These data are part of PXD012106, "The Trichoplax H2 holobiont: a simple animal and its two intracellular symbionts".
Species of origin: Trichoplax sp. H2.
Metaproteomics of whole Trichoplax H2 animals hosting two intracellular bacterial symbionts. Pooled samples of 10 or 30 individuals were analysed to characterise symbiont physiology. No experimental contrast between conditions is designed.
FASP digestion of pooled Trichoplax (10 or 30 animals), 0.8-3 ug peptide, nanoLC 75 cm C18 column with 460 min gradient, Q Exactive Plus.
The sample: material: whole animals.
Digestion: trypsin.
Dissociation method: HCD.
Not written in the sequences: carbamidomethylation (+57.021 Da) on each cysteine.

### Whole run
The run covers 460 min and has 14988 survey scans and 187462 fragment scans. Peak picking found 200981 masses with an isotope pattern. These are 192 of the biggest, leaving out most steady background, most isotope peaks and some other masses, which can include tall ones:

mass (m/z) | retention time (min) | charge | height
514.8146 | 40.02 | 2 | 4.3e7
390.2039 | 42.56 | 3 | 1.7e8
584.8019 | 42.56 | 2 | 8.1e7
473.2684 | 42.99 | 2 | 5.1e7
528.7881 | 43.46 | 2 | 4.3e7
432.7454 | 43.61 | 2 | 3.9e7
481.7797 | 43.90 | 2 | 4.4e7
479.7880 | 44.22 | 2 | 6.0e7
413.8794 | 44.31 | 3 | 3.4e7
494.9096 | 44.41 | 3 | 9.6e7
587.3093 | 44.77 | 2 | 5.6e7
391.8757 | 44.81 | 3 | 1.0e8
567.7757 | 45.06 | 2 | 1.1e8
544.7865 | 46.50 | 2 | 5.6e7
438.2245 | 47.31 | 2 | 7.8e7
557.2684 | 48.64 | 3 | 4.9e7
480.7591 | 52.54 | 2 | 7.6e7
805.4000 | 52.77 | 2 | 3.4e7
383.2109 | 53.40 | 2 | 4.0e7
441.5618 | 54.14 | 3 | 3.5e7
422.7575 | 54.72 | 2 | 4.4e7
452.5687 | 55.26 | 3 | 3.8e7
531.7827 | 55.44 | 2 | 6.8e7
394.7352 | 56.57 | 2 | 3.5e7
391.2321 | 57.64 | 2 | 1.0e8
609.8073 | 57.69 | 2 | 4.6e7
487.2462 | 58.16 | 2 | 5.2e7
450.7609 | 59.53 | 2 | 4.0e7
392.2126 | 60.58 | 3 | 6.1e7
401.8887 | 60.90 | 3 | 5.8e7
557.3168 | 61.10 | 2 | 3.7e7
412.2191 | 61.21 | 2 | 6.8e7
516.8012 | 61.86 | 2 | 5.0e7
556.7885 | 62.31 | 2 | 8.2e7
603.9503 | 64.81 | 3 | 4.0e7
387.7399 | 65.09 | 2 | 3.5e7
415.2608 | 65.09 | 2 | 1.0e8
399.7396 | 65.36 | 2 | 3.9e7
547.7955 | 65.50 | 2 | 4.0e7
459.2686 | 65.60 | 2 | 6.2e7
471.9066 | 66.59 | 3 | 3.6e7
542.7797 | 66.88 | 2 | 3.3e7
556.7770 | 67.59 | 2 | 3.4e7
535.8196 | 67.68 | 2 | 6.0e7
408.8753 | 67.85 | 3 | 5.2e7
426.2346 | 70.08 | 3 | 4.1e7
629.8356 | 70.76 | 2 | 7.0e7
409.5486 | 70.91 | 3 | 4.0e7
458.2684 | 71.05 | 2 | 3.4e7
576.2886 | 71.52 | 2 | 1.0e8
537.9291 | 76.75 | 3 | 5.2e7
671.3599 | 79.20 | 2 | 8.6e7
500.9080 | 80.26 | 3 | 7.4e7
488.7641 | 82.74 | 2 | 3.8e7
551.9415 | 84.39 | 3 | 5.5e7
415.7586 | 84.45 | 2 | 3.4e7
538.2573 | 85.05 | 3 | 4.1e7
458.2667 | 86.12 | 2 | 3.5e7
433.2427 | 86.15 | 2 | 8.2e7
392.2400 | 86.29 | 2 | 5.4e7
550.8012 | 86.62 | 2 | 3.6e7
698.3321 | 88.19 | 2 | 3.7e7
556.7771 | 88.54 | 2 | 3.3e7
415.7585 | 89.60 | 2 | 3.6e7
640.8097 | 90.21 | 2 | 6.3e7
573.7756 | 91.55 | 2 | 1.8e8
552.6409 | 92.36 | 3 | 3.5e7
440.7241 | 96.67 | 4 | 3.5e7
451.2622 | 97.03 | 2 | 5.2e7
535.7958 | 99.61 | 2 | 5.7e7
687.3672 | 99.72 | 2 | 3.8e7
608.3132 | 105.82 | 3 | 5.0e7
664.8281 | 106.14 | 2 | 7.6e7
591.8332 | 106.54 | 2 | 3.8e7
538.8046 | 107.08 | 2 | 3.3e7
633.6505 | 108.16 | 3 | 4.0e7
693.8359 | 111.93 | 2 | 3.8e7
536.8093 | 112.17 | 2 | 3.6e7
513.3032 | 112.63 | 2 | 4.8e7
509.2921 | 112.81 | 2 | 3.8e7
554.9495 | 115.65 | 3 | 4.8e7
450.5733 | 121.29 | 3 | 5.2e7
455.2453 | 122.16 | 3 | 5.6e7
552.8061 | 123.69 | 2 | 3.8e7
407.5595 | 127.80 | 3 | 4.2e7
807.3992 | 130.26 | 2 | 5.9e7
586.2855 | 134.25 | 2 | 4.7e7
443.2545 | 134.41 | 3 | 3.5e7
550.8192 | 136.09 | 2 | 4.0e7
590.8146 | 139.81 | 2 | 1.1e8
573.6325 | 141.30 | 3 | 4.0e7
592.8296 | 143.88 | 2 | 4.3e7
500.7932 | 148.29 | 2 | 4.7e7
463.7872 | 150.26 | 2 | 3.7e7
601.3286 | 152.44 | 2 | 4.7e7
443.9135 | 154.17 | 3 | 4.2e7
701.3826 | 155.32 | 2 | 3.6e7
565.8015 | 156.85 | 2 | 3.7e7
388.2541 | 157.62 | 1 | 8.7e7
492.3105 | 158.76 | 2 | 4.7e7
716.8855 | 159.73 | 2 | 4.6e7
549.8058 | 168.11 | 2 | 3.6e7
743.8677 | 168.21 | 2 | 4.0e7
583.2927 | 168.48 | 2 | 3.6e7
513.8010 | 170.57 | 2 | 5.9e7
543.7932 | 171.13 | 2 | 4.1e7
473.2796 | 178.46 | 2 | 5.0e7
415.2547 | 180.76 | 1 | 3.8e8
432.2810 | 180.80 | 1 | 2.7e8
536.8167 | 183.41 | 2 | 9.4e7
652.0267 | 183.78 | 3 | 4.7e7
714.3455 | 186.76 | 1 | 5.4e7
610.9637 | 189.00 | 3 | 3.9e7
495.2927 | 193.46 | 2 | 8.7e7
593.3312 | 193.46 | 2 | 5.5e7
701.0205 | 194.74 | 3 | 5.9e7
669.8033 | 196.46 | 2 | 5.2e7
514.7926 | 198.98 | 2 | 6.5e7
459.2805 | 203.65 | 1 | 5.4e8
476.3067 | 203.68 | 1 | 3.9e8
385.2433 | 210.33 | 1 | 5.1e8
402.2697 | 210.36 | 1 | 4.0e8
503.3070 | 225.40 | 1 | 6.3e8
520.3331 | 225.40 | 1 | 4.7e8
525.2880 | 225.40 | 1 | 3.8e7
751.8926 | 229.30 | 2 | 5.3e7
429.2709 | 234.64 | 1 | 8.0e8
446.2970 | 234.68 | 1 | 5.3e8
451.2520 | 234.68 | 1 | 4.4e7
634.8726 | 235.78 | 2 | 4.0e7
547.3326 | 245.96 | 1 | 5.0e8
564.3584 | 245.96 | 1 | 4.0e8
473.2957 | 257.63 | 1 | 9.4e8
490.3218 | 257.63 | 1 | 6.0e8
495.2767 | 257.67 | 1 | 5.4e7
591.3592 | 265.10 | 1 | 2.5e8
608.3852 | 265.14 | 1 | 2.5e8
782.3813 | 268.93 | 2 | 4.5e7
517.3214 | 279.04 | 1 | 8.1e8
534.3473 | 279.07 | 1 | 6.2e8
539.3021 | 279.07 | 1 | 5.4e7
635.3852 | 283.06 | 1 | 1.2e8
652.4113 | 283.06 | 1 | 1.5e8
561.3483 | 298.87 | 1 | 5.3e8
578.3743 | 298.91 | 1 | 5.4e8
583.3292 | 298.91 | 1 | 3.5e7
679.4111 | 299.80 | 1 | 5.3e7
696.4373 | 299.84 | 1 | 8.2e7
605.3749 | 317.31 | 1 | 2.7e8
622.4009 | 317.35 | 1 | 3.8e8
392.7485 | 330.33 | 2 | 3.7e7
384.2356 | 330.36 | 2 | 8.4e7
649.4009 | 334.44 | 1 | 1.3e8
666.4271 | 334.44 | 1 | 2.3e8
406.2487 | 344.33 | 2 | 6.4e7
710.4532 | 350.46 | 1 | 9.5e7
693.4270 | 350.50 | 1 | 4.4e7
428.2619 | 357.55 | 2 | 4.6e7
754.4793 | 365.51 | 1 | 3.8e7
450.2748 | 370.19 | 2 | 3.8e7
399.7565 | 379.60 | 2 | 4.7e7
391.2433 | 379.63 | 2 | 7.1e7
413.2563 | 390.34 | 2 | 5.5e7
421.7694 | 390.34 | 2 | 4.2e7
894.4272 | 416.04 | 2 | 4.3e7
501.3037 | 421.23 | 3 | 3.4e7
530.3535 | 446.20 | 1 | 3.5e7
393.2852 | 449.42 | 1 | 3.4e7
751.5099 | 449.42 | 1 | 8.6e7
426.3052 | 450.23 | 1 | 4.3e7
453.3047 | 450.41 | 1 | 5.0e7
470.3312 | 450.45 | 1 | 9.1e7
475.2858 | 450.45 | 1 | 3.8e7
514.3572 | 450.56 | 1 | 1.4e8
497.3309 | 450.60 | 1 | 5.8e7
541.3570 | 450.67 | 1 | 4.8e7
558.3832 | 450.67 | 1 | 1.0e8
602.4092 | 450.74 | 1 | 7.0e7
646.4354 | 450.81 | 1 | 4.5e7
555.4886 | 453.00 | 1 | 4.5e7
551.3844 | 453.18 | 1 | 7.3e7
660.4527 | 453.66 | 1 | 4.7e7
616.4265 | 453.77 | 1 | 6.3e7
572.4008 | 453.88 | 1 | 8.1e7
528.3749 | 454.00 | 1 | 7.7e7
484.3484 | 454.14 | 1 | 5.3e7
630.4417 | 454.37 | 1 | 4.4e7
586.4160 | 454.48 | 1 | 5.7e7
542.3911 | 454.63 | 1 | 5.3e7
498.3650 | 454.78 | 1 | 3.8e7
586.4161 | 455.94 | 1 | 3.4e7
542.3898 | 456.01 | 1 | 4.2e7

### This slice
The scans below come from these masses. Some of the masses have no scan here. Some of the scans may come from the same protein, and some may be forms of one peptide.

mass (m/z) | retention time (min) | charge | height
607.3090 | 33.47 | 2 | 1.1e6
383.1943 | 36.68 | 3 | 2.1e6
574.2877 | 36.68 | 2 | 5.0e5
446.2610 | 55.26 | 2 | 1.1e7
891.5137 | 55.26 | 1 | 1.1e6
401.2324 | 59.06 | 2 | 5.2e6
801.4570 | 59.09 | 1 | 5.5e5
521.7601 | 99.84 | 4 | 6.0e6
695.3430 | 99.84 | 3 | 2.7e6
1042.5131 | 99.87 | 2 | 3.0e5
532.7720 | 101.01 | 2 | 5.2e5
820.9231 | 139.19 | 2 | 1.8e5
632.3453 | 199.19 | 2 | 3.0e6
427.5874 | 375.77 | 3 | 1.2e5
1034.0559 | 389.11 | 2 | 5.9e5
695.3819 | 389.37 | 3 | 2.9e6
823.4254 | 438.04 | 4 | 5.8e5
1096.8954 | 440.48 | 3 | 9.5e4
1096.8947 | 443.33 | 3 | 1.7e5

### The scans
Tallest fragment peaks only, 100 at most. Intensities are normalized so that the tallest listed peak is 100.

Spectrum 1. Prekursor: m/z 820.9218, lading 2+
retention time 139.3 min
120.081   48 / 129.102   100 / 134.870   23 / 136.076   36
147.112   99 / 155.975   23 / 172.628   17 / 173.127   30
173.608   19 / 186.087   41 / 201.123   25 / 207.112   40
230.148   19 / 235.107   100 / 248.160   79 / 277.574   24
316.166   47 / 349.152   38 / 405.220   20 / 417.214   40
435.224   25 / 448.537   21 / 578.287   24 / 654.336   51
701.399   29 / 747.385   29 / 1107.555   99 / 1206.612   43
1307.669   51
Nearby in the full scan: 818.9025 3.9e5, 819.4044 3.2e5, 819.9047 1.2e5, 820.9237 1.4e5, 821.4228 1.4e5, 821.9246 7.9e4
Rank 1: FSVTVDTSKDAELTK 99%
Protein: T-complex protein 1 subunit gamma (TRIADDRAFT_50033, B3RS97, Trichoplax adhaerens)
What each peak is:
y1	147.112
y2	248.160
y10	1107.555
y11	1206.612
y12	1307.669
y12(2+)	654.336
y14(2+)	747.385
b2	235.107
b4	435.224
y1-H2O	129.102
y2-H2O	230.148
b3-H2O	316.166
b4-H2O	417.214
a2	207.112
int VT-CO	173.127
int VT	201.123
F immonium	120.081

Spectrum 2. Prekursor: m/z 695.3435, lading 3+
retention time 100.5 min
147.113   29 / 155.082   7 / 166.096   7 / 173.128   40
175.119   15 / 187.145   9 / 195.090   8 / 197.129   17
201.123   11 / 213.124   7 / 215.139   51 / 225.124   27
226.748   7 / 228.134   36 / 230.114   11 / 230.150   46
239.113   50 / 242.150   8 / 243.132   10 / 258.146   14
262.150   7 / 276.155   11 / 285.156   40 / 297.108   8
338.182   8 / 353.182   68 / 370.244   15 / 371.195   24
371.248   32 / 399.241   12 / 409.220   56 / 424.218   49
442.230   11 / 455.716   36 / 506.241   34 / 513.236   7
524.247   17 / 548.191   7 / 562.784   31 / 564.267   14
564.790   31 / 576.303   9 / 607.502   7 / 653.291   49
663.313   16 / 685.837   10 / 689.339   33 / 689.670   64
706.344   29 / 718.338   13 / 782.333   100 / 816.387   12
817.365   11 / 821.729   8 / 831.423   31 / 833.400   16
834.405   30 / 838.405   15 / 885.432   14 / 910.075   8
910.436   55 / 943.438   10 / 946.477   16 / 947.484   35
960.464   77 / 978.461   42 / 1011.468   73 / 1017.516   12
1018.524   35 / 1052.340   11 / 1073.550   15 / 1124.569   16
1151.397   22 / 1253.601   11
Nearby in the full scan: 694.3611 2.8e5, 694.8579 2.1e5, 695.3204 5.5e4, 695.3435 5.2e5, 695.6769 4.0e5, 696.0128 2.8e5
Rank 1: KGESQTSLEITKEEDFSR 99%
Protein: T-complex protein 1 subunit gamma (TRIADDRAFT_50033, B3RS97, Trichoplax adhaerens)
What each peak is:
y1	175.119
y2	262.150
y3	409.220
y4	524.247
y5	653.291
y6	782.333
y7	910.436
y7(2+)	455.716
y8	1011.468
y8(2+)	506.241
y9	1124.569
y9(2+)	562.784
y10	1253.601
y15(2+)	885.432
y17(2+)	978.461
b7	718.338
b8	831.423
b9	960.464
b10	1073.550
b15(2+)	838.405
y14-NH3(2+)	833.400
b5-NH3	513.236
b9-NH3	943.438
prec-H2O(3+)	689.339
prec-NH3(3+)	689.670
int SL-CO	173.128
int IT-CO	187.145
int IT-H2O	197.129
int SL	201.123
int IT	215.139
int LE-H2O	225.124
int QT	230.114
int TK	230.150
int LE	243.132
int KE	258.146

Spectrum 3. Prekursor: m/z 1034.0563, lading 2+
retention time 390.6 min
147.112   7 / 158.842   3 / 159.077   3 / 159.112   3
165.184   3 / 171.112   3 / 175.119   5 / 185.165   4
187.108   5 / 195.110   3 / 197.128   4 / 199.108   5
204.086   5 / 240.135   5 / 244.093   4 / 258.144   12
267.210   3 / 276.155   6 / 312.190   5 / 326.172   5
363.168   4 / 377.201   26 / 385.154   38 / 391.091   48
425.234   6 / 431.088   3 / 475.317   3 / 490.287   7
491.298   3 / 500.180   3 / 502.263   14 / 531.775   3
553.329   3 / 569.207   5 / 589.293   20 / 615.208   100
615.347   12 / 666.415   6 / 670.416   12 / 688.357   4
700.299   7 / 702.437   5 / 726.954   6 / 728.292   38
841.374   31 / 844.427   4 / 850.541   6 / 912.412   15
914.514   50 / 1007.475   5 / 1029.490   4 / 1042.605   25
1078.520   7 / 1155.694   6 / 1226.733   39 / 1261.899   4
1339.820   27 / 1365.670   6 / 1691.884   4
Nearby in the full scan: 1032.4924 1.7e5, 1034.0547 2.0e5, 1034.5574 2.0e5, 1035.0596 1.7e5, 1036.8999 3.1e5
Rank 1: [Gln->pyro-Glu]-QICDDIIALKPDLVITEK 99%
Protein: T-complex protein 1 subunit gamma (TRIADDRAFT_50033, B3RS97, Trichoplax adhaerens)
What each peak is:
y1	147.112
y2	276.155
y3	377.201
y4	490.287
y6	702.437
y8	914.514
y9	1042.605
y10	1155.694
y11	1226.733
y12	1339.820
y12(2+)	670.416
y13(2+)	726.954
b3	385.154
b4	500.180
b5	615.208
b6	728.292
b7	841.374
b8	912.412
b12	1365.670
y2-H2O	258.144
b9-H2O	1007.475
a2	197.128
a6	700.299
int PDL	326.172
int CDD	391.091

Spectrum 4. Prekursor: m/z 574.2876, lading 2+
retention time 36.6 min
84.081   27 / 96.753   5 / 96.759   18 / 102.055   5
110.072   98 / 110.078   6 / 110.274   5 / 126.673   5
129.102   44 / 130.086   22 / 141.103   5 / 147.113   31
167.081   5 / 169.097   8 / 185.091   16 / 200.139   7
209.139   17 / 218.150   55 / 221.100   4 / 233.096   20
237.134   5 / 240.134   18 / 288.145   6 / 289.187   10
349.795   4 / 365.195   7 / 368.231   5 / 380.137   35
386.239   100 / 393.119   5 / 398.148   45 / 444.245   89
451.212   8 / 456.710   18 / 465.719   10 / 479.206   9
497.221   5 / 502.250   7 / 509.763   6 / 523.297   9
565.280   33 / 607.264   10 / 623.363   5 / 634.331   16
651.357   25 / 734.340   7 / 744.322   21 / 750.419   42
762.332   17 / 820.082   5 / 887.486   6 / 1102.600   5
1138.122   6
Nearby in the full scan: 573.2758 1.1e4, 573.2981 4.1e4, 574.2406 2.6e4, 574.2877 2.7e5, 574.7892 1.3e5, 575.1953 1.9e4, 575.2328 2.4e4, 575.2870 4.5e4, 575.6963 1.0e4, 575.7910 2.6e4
Rank 1: EMHVQHPAAK 99%
Protein: T-complex protein 1 subunit gamma (TRIADDRAFT_50033, B3RS97, Trichoplax adhaerens)
What each peak is:
y1	147.113
y2	218.150
y3	289.187
y4	386.239
y5	523.297
y6	651.357
y7	750.419
y8	887.486
y8(2+)	444.245
y9(2+)	509.763
b3	398.148
b4	497.221
b6	762.332
b8(2+)	465.719
y1-H2O	129.102
y1-NH3	130.086
y2-H2O	200.139
y4-H2O	368.231
y6-NH3	634.331
b3-H2O	380.137
b4-H2O	479.206
b5-H2O	607.264
b6-H2O	744.322
b8-H2O(2+)	456.710
a1	102.055
a2	233.096
a6	734.340
prec-H2O(2+)	565.280
int PA-CO	141.103
int PA	169.097
int HV-CO	209.139
int HV	237.134
int PAA	240.134
int HVQ	365.195
int HVQH	502.250
K-NH3 immonium	84.081
H immonium	110.072

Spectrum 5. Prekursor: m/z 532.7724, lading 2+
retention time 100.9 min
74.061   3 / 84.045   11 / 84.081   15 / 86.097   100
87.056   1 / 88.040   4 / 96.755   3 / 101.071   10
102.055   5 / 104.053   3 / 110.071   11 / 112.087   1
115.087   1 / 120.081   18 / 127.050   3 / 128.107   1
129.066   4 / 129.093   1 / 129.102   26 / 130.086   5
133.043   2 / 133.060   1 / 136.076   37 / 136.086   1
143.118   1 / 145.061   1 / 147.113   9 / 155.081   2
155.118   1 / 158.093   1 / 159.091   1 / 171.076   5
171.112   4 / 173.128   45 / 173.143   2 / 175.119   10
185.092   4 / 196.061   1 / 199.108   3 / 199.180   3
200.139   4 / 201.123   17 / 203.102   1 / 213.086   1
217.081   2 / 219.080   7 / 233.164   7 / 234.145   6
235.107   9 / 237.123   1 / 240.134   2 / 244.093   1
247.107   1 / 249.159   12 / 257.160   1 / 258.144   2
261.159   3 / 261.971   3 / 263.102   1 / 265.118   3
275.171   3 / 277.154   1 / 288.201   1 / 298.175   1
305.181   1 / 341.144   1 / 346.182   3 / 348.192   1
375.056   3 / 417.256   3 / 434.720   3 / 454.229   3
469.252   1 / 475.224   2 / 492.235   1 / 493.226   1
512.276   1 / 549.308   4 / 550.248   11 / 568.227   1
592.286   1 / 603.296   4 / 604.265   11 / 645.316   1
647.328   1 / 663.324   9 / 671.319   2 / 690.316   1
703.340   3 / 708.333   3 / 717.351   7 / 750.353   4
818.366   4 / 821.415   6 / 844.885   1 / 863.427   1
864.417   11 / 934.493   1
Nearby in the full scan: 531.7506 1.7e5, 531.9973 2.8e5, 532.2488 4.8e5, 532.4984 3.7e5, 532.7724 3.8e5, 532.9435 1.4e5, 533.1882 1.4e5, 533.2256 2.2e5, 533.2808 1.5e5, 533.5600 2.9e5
Rank 1: TVFLEENGR 99%
Protein: T-complex protein 1 subunit gamma (TRIADDRAFT_50033, B3RS97, Trichoplax adhaerens)
What each peak is:
y1	175.119
y3	346.182
y4	475.224
y5	604.265
y6	717.351
y7	864.417
b2	201.123
b3	348.192
y1-NH3	158.093
a1	74.061
a2	173.128
int FL-CO	233.164
int EN	244.093
int FL	261.159
E-H2O immonium	84.045
L/I immonium	86.097
N immonium	87.056
E immonium	102.055
R-NH3 immonium	112.087
F immonium	120.081

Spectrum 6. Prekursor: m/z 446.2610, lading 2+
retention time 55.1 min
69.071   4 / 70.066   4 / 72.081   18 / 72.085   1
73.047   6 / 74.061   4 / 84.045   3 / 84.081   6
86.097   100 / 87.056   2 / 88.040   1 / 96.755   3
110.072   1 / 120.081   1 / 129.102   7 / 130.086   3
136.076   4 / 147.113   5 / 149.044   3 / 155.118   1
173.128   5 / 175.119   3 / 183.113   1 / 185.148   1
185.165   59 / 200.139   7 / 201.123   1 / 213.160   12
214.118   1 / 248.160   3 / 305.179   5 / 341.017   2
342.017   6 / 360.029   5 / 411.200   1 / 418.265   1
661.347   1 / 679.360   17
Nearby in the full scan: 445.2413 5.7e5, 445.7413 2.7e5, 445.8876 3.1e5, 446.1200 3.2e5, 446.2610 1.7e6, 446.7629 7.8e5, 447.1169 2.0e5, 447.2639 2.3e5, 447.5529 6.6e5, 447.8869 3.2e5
Rank 1: IVSSSLGTK 99%
Protein: T-complex protein 1 subunit gamma (TRIADDRAFT_50033, B3RS97, Trichoplax adhaerens)
What each peak is:
y1	147.113
y2	248.160
y3	305.179
y4	418.265
y7	679.360
b2	213.160
y1-H2O	129.102
y1-NH3	130.086
y4-NH3(2+)	201.123
y7-H2O	661.347
a2	185.165
V immonium	72.081
T immonium	74.061
K-NH3 immonium	84.081
L/I immonium	86.097

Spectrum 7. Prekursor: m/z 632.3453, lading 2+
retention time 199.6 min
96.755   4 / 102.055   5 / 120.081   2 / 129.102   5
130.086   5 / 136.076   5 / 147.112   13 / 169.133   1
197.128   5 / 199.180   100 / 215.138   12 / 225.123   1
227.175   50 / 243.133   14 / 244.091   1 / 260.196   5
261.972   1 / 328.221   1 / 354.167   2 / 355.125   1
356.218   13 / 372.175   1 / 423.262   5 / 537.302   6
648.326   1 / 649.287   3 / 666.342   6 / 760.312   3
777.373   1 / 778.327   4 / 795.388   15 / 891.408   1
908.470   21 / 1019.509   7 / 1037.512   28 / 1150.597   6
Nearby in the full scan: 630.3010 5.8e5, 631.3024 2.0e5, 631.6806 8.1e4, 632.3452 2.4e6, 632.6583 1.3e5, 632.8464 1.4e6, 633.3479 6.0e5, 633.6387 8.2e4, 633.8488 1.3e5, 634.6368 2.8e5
Rank 1: ILELEENYIK 99%
Protein: T-complex protein 1 subunit gamma (TRIADDRAFT_50033, B3RS97, Trichoplax adhaerens)
What each peak is:
y1	147.112
y2	260.196
y3	423.262
y4	537.302
y5	666.342
y6	795.388
y7	908.470
y8	1037.512
y9	1150.597
b2	227.175
b3	356.218
y1-H2O	129.102
y1-NH3	130.086
y6-H2O	777.373
y8-H2O	1019.509
a2	199.180
a3	328.221
int LE-CO	215.138
int LE-H2O	225.123
int LE	243.133
int EN	244.091
int ELE-H2O	354.167
int ELE	372.175
E immonium	102.055
Y immonium	136.076

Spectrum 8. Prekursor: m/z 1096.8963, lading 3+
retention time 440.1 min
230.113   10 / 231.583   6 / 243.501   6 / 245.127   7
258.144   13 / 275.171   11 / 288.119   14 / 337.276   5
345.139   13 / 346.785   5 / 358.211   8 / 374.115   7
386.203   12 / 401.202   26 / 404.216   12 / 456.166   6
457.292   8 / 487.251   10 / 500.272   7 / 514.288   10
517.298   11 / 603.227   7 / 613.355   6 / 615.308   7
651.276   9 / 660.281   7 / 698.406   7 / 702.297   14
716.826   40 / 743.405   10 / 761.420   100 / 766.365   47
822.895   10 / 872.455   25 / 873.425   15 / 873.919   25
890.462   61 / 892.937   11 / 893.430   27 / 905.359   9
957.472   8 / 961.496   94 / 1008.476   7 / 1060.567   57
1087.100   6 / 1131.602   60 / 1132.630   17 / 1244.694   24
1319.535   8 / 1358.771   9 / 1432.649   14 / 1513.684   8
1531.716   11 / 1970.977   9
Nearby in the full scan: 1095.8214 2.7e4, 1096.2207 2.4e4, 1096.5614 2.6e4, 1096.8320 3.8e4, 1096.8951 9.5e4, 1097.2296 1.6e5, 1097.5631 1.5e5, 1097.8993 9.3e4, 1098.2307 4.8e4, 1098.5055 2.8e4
Rank 1: TQDEEVGDGTTSVIVLTGELLAVAEPFLEQK 99%
Protein: T-complex protein 1 subunit gamma (TRIADDRAFT_50033, B3RS97, Trichoplax adhaerens)
What each peak is:
y2	275.171
y3	404.216
y4	517.298
y6	761.420
y7	890.462
y8	961.496
y9	1060.567
y10	1131.602
y11	1244.694
b2	230.113
b3	345.139
b5	603.227
b6	702.297
b14	1432.649
b15	1531.716
y2-NH3	258.144
y3-H2O	386.203
y4-NH3	500.272
y6-H2O	743.405
y7-H2O	872.455
y7-NH3	873.425
b4-H2O	456.166
b15-H2O	1513.684
int PF	245.127
int TGE	288.119
int PFL	358.211
int LTGE	401.202

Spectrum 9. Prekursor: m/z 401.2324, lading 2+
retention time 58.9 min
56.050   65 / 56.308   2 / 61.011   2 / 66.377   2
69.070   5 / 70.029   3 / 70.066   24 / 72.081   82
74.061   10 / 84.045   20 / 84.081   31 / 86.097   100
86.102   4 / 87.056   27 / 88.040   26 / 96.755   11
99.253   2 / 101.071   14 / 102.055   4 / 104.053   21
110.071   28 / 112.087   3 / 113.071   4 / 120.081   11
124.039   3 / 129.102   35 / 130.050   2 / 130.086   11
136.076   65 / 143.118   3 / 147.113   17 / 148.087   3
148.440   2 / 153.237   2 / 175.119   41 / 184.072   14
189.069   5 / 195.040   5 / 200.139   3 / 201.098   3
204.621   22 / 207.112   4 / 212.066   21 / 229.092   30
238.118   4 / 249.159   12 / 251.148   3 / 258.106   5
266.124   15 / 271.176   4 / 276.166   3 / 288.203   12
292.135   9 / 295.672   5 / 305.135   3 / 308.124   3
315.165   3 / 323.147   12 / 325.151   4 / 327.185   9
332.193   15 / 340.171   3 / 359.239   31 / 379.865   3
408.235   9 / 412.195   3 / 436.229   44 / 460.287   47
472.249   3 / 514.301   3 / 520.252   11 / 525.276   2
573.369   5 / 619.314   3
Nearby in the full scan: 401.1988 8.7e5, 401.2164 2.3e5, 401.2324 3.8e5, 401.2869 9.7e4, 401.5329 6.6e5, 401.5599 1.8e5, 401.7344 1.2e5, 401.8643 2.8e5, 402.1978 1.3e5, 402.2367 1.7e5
Rank 1: NNITAIR 95%
Protein: T-complex protein 1 subunit gamma (TRIADDRAFT_50033, B3RS97, Trichoplax adhaerens)
What each peak is:
y1	175.119
y2	288.203
y3	359.239
y4	460.287
y5	573.369
b2	229.092
y2-NH3	271.176
b2-NH3	212.066
b3-NH3	325.151
a1	87.056
a2	201.098
T immonium	74.061
L/I immonium	86.097
R-NH3 immonium	112.087

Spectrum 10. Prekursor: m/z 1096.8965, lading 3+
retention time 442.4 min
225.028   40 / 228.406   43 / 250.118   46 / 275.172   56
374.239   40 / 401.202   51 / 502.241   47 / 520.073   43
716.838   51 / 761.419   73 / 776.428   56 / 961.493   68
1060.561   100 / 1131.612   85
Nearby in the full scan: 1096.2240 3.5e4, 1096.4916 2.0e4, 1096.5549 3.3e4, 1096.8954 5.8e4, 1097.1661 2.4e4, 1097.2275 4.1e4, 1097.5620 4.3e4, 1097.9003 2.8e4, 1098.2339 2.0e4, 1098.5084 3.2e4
Same precursor as scan 8, but 2 min later. Recurring here: that scan's y2, y6, y8, y9 and y10.
Rank 1: TQDEEVGDGTTSVIVLTGELLAVAEPFLEQK 60%
Protein: T-complex protein 1 subunit gamma (TRIADDRAFT_50033, B3RS97, Trichoplax adhaerens), if the peptide is right
What each peak is:
y2	275.172
y6	761.419
y8	961.493
y9	1060.561
y10	1131.612
int LTGE	401.202

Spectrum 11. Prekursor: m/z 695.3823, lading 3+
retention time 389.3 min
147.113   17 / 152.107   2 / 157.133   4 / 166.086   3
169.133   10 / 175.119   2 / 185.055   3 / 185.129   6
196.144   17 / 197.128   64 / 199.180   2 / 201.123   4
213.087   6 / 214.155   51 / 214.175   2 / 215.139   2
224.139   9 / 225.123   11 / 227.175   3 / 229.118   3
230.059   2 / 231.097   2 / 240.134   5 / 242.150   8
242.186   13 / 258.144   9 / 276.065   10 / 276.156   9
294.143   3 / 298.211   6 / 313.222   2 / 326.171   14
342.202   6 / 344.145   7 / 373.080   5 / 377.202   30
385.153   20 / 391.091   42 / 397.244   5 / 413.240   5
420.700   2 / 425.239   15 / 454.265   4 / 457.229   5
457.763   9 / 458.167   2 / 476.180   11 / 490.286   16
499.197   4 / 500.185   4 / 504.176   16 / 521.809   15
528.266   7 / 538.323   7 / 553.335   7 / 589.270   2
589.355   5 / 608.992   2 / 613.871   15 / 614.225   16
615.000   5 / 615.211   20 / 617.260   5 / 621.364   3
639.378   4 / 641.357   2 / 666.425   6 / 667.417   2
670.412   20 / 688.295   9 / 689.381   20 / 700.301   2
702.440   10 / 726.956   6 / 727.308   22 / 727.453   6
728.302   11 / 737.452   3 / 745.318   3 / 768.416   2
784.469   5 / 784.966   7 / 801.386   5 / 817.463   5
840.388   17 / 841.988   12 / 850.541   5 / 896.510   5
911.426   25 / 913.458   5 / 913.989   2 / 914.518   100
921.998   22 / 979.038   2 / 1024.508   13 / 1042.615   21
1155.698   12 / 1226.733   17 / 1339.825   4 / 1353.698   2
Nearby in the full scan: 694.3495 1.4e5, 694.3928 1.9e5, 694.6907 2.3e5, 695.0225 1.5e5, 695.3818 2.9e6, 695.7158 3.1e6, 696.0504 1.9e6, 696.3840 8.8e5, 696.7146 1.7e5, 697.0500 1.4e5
Compared with scan 3, the neutral mass is about 17.03 Da heavier. Shared peaks include that scan's y6, y8, y9, y10, y11, y12, y12(2+) and y13(2+). Moved by the same mass: scan 3's b6 to 745.318.
Rank 1: QICDDIIALKPDLVITEK 99%
Protein: T-complex protein 1 subunit gamma (TRIADDRAFT_50033, B3RS97, Trichoplax adhaerens)
What each peak is:
y1	147.113
y2	276.156
y3	377.202
y4	490.286
y5	589.355
y6	702.440
y7	817.463
y8	914.518
y8(2+)	457.763
y9	1042.615
y9(2+)	521.809
y10	1155.698
y11	1226.733
y11(2+)	613.871
y12	1339.825
y12(2+)	670.412
y13(2+)	726.956
y14(2+)	784.469
y15(2+)	841.988
y16(2+)	921.998
y16(3+)	615.000
b2	242.150
b6	745.318
y2-H2O	258.144
y8-H2O	896.510
b2-H2O	224.139
b2-NH3	225.123
b3-NH3	385.153
b4-H2O	499.197
b4-NH3	500.185
b5-H2O	614.225
b5-NH3	615.211
b6-H2O	727.308
b7-H2O	840.388
b8-H2O	911.426
b9-H2O	1024.508
a2	214.155
prec-H2O(3+)	689.381
int IA-CO	157.133
int IA	185.129
int IT-H2O	197.128
int II-CO	199.180
int DI-CO	201.123
int PD	213.087
int IT	215.139
int II	227.175
int DI	229.118
int TE	231.097
int LK	242.186
int CD	276.065
int IIA	298.211
int ALK	313.222
int PDL	326.171
int DII	342.202
int DDI	344.145
int CDD	391.091
int DIIA	413.240
int PDLV	425.239
int LKPD	454.265
int DDII	457.229
int ICDD	504.176
int PDLVI	538.323
y13(2+) 13C	727.453
y14(2+) 13C	784.966

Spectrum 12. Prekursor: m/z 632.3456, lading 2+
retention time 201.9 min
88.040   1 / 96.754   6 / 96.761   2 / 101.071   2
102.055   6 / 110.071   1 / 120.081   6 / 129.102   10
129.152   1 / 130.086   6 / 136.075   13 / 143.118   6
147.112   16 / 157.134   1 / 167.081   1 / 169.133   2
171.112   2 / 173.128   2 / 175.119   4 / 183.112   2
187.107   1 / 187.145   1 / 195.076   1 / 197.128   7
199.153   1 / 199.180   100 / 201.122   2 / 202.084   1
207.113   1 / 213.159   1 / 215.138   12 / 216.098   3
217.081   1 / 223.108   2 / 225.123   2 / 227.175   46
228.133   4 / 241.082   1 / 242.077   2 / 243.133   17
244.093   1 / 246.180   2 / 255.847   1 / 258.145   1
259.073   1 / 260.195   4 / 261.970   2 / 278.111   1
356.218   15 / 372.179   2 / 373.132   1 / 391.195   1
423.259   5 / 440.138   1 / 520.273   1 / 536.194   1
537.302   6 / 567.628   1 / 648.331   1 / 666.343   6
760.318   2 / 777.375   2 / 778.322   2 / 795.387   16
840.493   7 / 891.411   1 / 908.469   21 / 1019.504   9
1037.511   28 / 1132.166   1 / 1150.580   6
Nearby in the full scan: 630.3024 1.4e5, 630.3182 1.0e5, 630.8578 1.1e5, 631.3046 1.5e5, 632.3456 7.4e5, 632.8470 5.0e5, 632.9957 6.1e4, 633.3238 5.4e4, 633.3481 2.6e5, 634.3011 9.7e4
Same precursor as scan 7, but 2 min later. Recurring here: that scan's y1, y2, y3, y4, y5, y6, y7 and y8.
Rank 1: ILELEENYIK 99%
Protein: T-complex protein 1 subunit gamma (TRIADDRAFT_50033, B3RS97, Trichoplax adhaerens)
What each peak is:
y1	147.112
y2	260.195
y3	423.259
y4	537.302
y5	666.343
y6	795.387
y7	908.469
y8	1037.511
b2	227.175
b3	356.218
y1-H2O	129.102
y1-NH3	130.086
y4-NH3	520.273
y5-H2O	648.331
y6-H2O	777.375
y8-H2O	1019.504
a2	199.180
int LE-CO	215.138
int EN-CO	216.098
int LE-H2O	225.123
int LE	243.133
int EN	244.093
int NY	278.111
int EEN	373.132
int NYI	391.195
int EENY	536.194
E immonium	102.055
Y immonium	136.075

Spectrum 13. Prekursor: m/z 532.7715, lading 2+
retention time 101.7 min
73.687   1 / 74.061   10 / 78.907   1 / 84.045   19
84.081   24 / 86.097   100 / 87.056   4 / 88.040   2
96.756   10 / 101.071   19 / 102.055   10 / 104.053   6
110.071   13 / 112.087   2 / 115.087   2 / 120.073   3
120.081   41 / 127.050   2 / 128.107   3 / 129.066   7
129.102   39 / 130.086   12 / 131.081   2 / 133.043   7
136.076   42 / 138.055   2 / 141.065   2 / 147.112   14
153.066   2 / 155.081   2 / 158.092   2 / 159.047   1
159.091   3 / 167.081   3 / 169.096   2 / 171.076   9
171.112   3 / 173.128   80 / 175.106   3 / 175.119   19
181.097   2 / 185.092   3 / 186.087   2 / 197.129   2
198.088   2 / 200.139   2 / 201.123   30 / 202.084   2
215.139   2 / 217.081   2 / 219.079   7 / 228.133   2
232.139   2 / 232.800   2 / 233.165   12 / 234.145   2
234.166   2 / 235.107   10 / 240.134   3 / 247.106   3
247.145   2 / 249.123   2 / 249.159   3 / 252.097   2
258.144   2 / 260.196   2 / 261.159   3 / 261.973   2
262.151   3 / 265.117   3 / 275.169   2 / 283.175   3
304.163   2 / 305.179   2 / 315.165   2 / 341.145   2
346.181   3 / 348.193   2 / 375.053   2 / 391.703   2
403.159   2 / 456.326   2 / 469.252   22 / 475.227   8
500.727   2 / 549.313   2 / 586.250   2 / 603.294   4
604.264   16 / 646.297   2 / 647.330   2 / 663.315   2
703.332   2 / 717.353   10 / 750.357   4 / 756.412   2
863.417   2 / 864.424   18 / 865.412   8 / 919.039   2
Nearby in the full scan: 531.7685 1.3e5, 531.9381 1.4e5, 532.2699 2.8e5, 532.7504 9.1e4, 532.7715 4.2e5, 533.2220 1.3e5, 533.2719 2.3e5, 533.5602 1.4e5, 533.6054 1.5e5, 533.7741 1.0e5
Same precursor as scan 5. The peaks in common include scan 5's b2, b3, y1, y3, y4, y5, y6 and y7.
Rank 1: TVFLEENGR 99%
Protein: T-complex protein 1 subunit gamma (TRIADDRAFT_50033, B3RS97, Trichoplax adhaerens)
What each peak is:
y1	175.119
y2	232.139
y3	346.181
y4	475.227
y5	604.264
y6	717.353
y7	864.424
b2	201.123
b3	348.193
y1-NH3	158.092
y5-H2O	586.250
a1	74.061
a2	173.128
int FL-CO	233.165
int VF	247.145
int FL	261.159
E-H2O immonium	84.045
L/I immonium	86.097
N immonium	87.056
E immonium	102.055
R-NH3 immonium	112.087
F immonium	120.081

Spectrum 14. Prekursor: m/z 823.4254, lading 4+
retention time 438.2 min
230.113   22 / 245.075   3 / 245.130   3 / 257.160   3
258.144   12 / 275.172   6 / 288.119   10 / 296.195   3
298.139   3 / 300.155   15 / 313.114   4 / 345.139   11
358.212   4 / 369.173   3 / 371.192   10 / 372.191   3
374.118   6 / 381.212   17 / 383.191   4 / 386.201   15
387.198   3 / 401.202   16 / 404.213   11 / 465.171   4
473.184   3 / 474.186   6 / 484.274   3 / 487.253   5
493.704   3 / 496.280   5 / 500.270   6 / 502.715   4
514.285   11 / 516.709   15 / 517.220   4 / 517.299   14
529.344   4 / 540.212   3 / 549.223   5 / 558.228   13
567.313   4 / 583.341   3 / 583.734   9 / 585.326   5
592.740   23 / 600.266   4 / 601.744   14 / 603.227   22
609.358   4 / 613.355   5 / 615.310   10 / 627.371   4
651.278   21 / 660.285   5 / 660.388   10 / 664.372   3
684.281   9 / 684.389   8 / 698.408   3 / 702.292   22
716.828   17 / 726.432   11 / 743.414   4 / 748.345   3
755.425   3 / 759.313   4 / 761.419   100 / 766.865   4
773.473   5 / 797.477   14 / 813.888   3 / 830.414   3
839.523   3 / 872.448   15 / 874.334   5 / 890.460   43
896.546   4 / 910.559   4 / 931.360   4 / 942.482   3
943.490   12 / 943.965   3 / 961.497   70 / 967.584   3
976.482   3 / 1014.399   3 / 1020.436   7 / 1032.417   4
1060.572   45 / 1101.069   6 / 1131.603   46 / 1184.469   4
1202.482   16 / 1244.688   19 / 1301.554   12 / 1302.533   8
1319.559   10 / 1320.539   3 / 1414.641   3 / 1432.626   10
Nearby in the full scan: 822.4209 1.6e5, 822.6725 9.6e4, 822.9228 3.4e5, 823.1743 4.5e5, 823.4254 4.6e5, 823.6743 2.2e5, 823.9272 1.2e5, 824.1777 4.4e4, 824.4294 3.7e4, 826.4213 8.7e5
Rank 1: TQDEEVGDGTTSVIVLTGELLAVAEPFLEQK selected as M+2 99%
Protein: T-complex protein 1 subunit gamma (TRIADDRAFT_50033, B3RS97, Trichoplax adhaerens)
What each peak is:
y2	275.172
y3	404.213
y4	517.299
y5	664.372
y6	761.419
y6(2+)	381.212
y7	890.460
y8	961.497
y9	1060.572
y10	1131.603
y11	1244.688
b2	230.113
b3	345.139
b4	474.186
b5	603.227
b6	702.292
b7	759.313
b8	874.334
b9	931.360
b10	1032.417
b13	1319.559
b14	1432.626
y2-H2O	257.160
y2-NH3	258.144
y3-H2O	386.201
y4-NH3	500.270
y6-H2O	743.414
y7-H2O	872.448
y8-H2O	943.490
b6-H2O	684.281
b10-H2O	1014.399
b12-H2O	1202.482
b13-H2O	1301.554
b13-NH3	1302.533
b14-H2O	1414.641
int DE	245.075
int PF	245.130
int TGE	288.119
int AEP	298.139
int GEL	300.155
int PFL	358.212
int LEQ	371.192
int DEE	374.118
int LTGE	401.202
int DEEV	473.184
int EPFL	487.253
int PFLEQ	615.310

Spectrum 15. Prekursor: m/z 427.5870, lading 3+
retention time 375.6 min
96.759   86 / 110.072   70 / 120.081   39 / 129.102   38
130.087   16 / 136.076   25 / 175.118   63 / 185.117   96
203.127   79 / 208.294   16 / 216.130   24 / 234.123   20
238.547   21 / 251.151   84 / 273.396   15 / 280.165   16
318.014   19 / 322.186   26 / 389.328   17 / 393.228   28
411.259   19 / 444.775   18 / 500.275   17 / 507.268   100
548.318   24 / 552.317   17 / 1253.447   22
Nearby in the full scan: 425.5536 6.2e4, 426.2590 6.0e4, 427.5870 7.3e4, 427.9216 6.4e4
Rank 1: IHPTVIINAFR 99%
Protein: T-complex protein 1 subunit gamma (TRIADDRAFT_50033, B3RS97, Trichoplax adhaerens)
What each peak is:
y1	175.118
y2	322.186
y3	393.228
y4	507.268
b2	251.151
b5	548.318
b8(2+)	444.775
int PTVI	411.259
H immonium	110.072
F immonium	120.081

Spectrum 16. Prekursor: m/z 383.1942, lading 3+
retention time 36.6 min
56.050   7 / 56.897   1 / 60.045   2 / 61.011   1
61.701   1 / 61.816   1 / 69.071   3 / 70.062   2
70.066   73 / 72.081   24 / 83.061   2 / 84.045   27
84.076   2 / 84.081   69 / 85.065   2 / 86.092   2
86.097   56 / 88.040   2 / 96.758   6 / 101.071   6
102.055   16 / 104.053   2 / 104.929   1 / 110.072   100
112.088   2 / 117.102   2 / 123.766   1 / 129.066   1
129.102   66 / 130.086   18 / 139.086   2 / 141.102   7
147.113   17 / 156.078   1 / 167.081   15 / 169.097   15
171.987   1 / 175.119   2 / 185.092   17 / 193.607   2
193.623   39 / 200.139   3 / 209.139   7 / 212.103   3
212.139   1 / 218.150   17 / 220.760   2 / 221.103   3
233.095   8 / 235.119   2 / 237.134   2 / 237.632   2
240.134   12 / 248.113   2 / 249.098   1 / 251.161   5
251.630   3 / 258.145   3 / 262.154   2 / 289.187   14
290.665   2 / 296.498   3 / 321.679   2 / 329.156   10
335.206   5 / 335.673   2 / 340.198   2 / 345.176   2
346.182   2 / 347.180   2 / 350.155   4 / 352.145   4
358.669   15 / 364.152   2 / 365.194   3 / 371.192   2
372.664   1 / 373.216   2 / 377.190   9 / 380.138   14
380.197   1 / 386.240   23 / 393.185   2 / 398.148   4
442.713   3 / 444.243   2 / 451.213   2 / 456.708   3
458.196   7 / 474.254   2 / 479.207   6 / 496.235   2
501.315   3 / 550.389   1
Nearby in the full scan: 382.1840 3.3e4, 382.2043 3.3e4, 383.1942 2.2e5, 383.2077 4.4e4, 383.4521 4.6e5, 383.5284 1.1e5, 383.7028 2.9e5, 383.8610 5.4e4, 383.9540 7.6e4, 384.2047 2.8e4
The same neutral mass as scan 4, in a different charge state and at about the same time. Shared peaks include that scan's b3, y1, y2, y3, y4 and y8(2+).
Rank 1: EMHVQHPAAK 99%
Protein: T-complex protein 1 subunit gamma (TRIADDRAFT_50033, B3RS97, Trichoplax adhaerens)
What each peak is:
y1	147.113
y2	218.150
y3	289.187
y4	386.240
y4(2+)	193.623
y5(2+)	262.154
y8(2+)	444.243
y8(3+)	296.498
b3	398.148
y1-H2O	129.102
y1-NH3	130.086
y2-H2O	200.139
b3-H2O	380.138
b4-H2O	479.207
b6-H2O(2+)	372.664
b8-H2O(2+)	456.708
a1	102.055
a2	233.095
prec-H2O(3+)	377.190
int PA-CO	141.102
int PA	169.097
int HV-CO	209.139
int HP	235.119
int HV	237.134
int PAA	240.134
int HVQ	365.194
int MHVQ	496.235
P immonium	70.066
V immonium	72.081
E-H2O immonium	84.045
K-NH3 immonium	84.081
Q immonium	101.071
M immonium	104.053
H immonium	110.072

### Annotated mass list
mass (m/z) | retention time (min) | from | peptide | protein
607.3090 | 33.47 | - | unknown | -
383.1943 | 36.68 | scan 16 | EMHVQHPAAK | T-complex protein 1 subunit gamma (B3RS97)
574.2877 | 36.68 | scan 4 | EMHVQHPAAK | T-complex protein 1 subunit gamma (B3RS97)
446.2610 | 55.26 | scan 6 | IVSSSLGTK | T-complex protein 1 subunit gamma (B3RS97)
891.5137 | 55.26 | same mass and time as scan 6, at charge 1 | IVSSSLGTK | T-complex protein 1 subunit gamma (B3RS97)
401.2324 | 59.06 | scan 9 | NNITAIR | T-complex protein 1 subunit gamma (B3RS97)
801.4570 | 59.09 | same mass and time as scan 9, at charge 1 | NNITAIR | T-complex protein 1 subunit gamma (B3RS97)
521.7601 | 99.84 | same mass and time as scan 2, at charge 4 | KGESQTSLEITKEEDFSR | T-complex protein 1 subunit gamma (B3RS97)
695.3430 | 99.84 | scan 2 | KGESQTSLEITKEEDFSR | T-complex protein 1 subunit gamma (B3RS97)
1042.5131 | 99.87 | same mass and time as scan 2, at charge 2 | KGESQTSLEITKEEDFSR | T-complex protein 1 subunit gamma (B3RS97)
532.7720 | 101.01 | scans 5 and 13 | TVFLEENGR | T-complex protein 1 subunit gamma (B3RS97)
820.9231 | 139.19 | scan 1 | FSVTVDTSKDAELTK | T-complex protein 1 subunit gamma (B3RS97)
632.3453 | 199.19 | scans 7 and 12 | ILELEENYIK | T-complex protein 1 subunit gamma (B3RS97)
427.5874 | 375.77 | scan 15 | IHPTVIINAFR | T-complex protein 1 subunit gamma (B3RS97)
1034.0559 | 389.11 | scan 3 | [Gln->pyro-Glu]-QICDDIIALKPDLVITEK | T-complex protein 1 subunit gamma (B3RS97)
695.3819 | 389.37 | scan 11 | QICDDIIALKPDLVITEK | T-complex protein 1 subunit gamma (B3RS97)
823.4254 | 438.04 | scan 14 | TQDEEVGDGTTSVIVLTGELLAVAEPFLEQK selected as M+2 | T-complex protein 1 subunit gamma (B3RS97)
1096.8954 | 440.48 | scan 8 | TQDEEVGDGTTSVIVLTGELLAVAEPFLEQK | T-complex protein 1 subunit gamma (B3RS97)
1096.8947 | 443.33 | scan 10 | TQDEEVGDGTTSVIVLTGELLAVAEPFLEQK (uncertain) | T-complex protein 1 subunit gamma (B3RS97), if the peptide is right

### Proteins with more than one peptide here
- Scans 1, 2, 3, 4, 5, 6, 7, 8, 9, 11, 12, 13, 14, 15 and 16: 10 peptides of T-complex protein 1 subunit gamma (TRIADDRAFT_50033, B3RS97, Trichoplax adhaerens). These scans cover residues 67-76, 84-125, 139-162, 181-189, 248-293 and 306-312 of its 537 residues. Scan 10 may belong here too.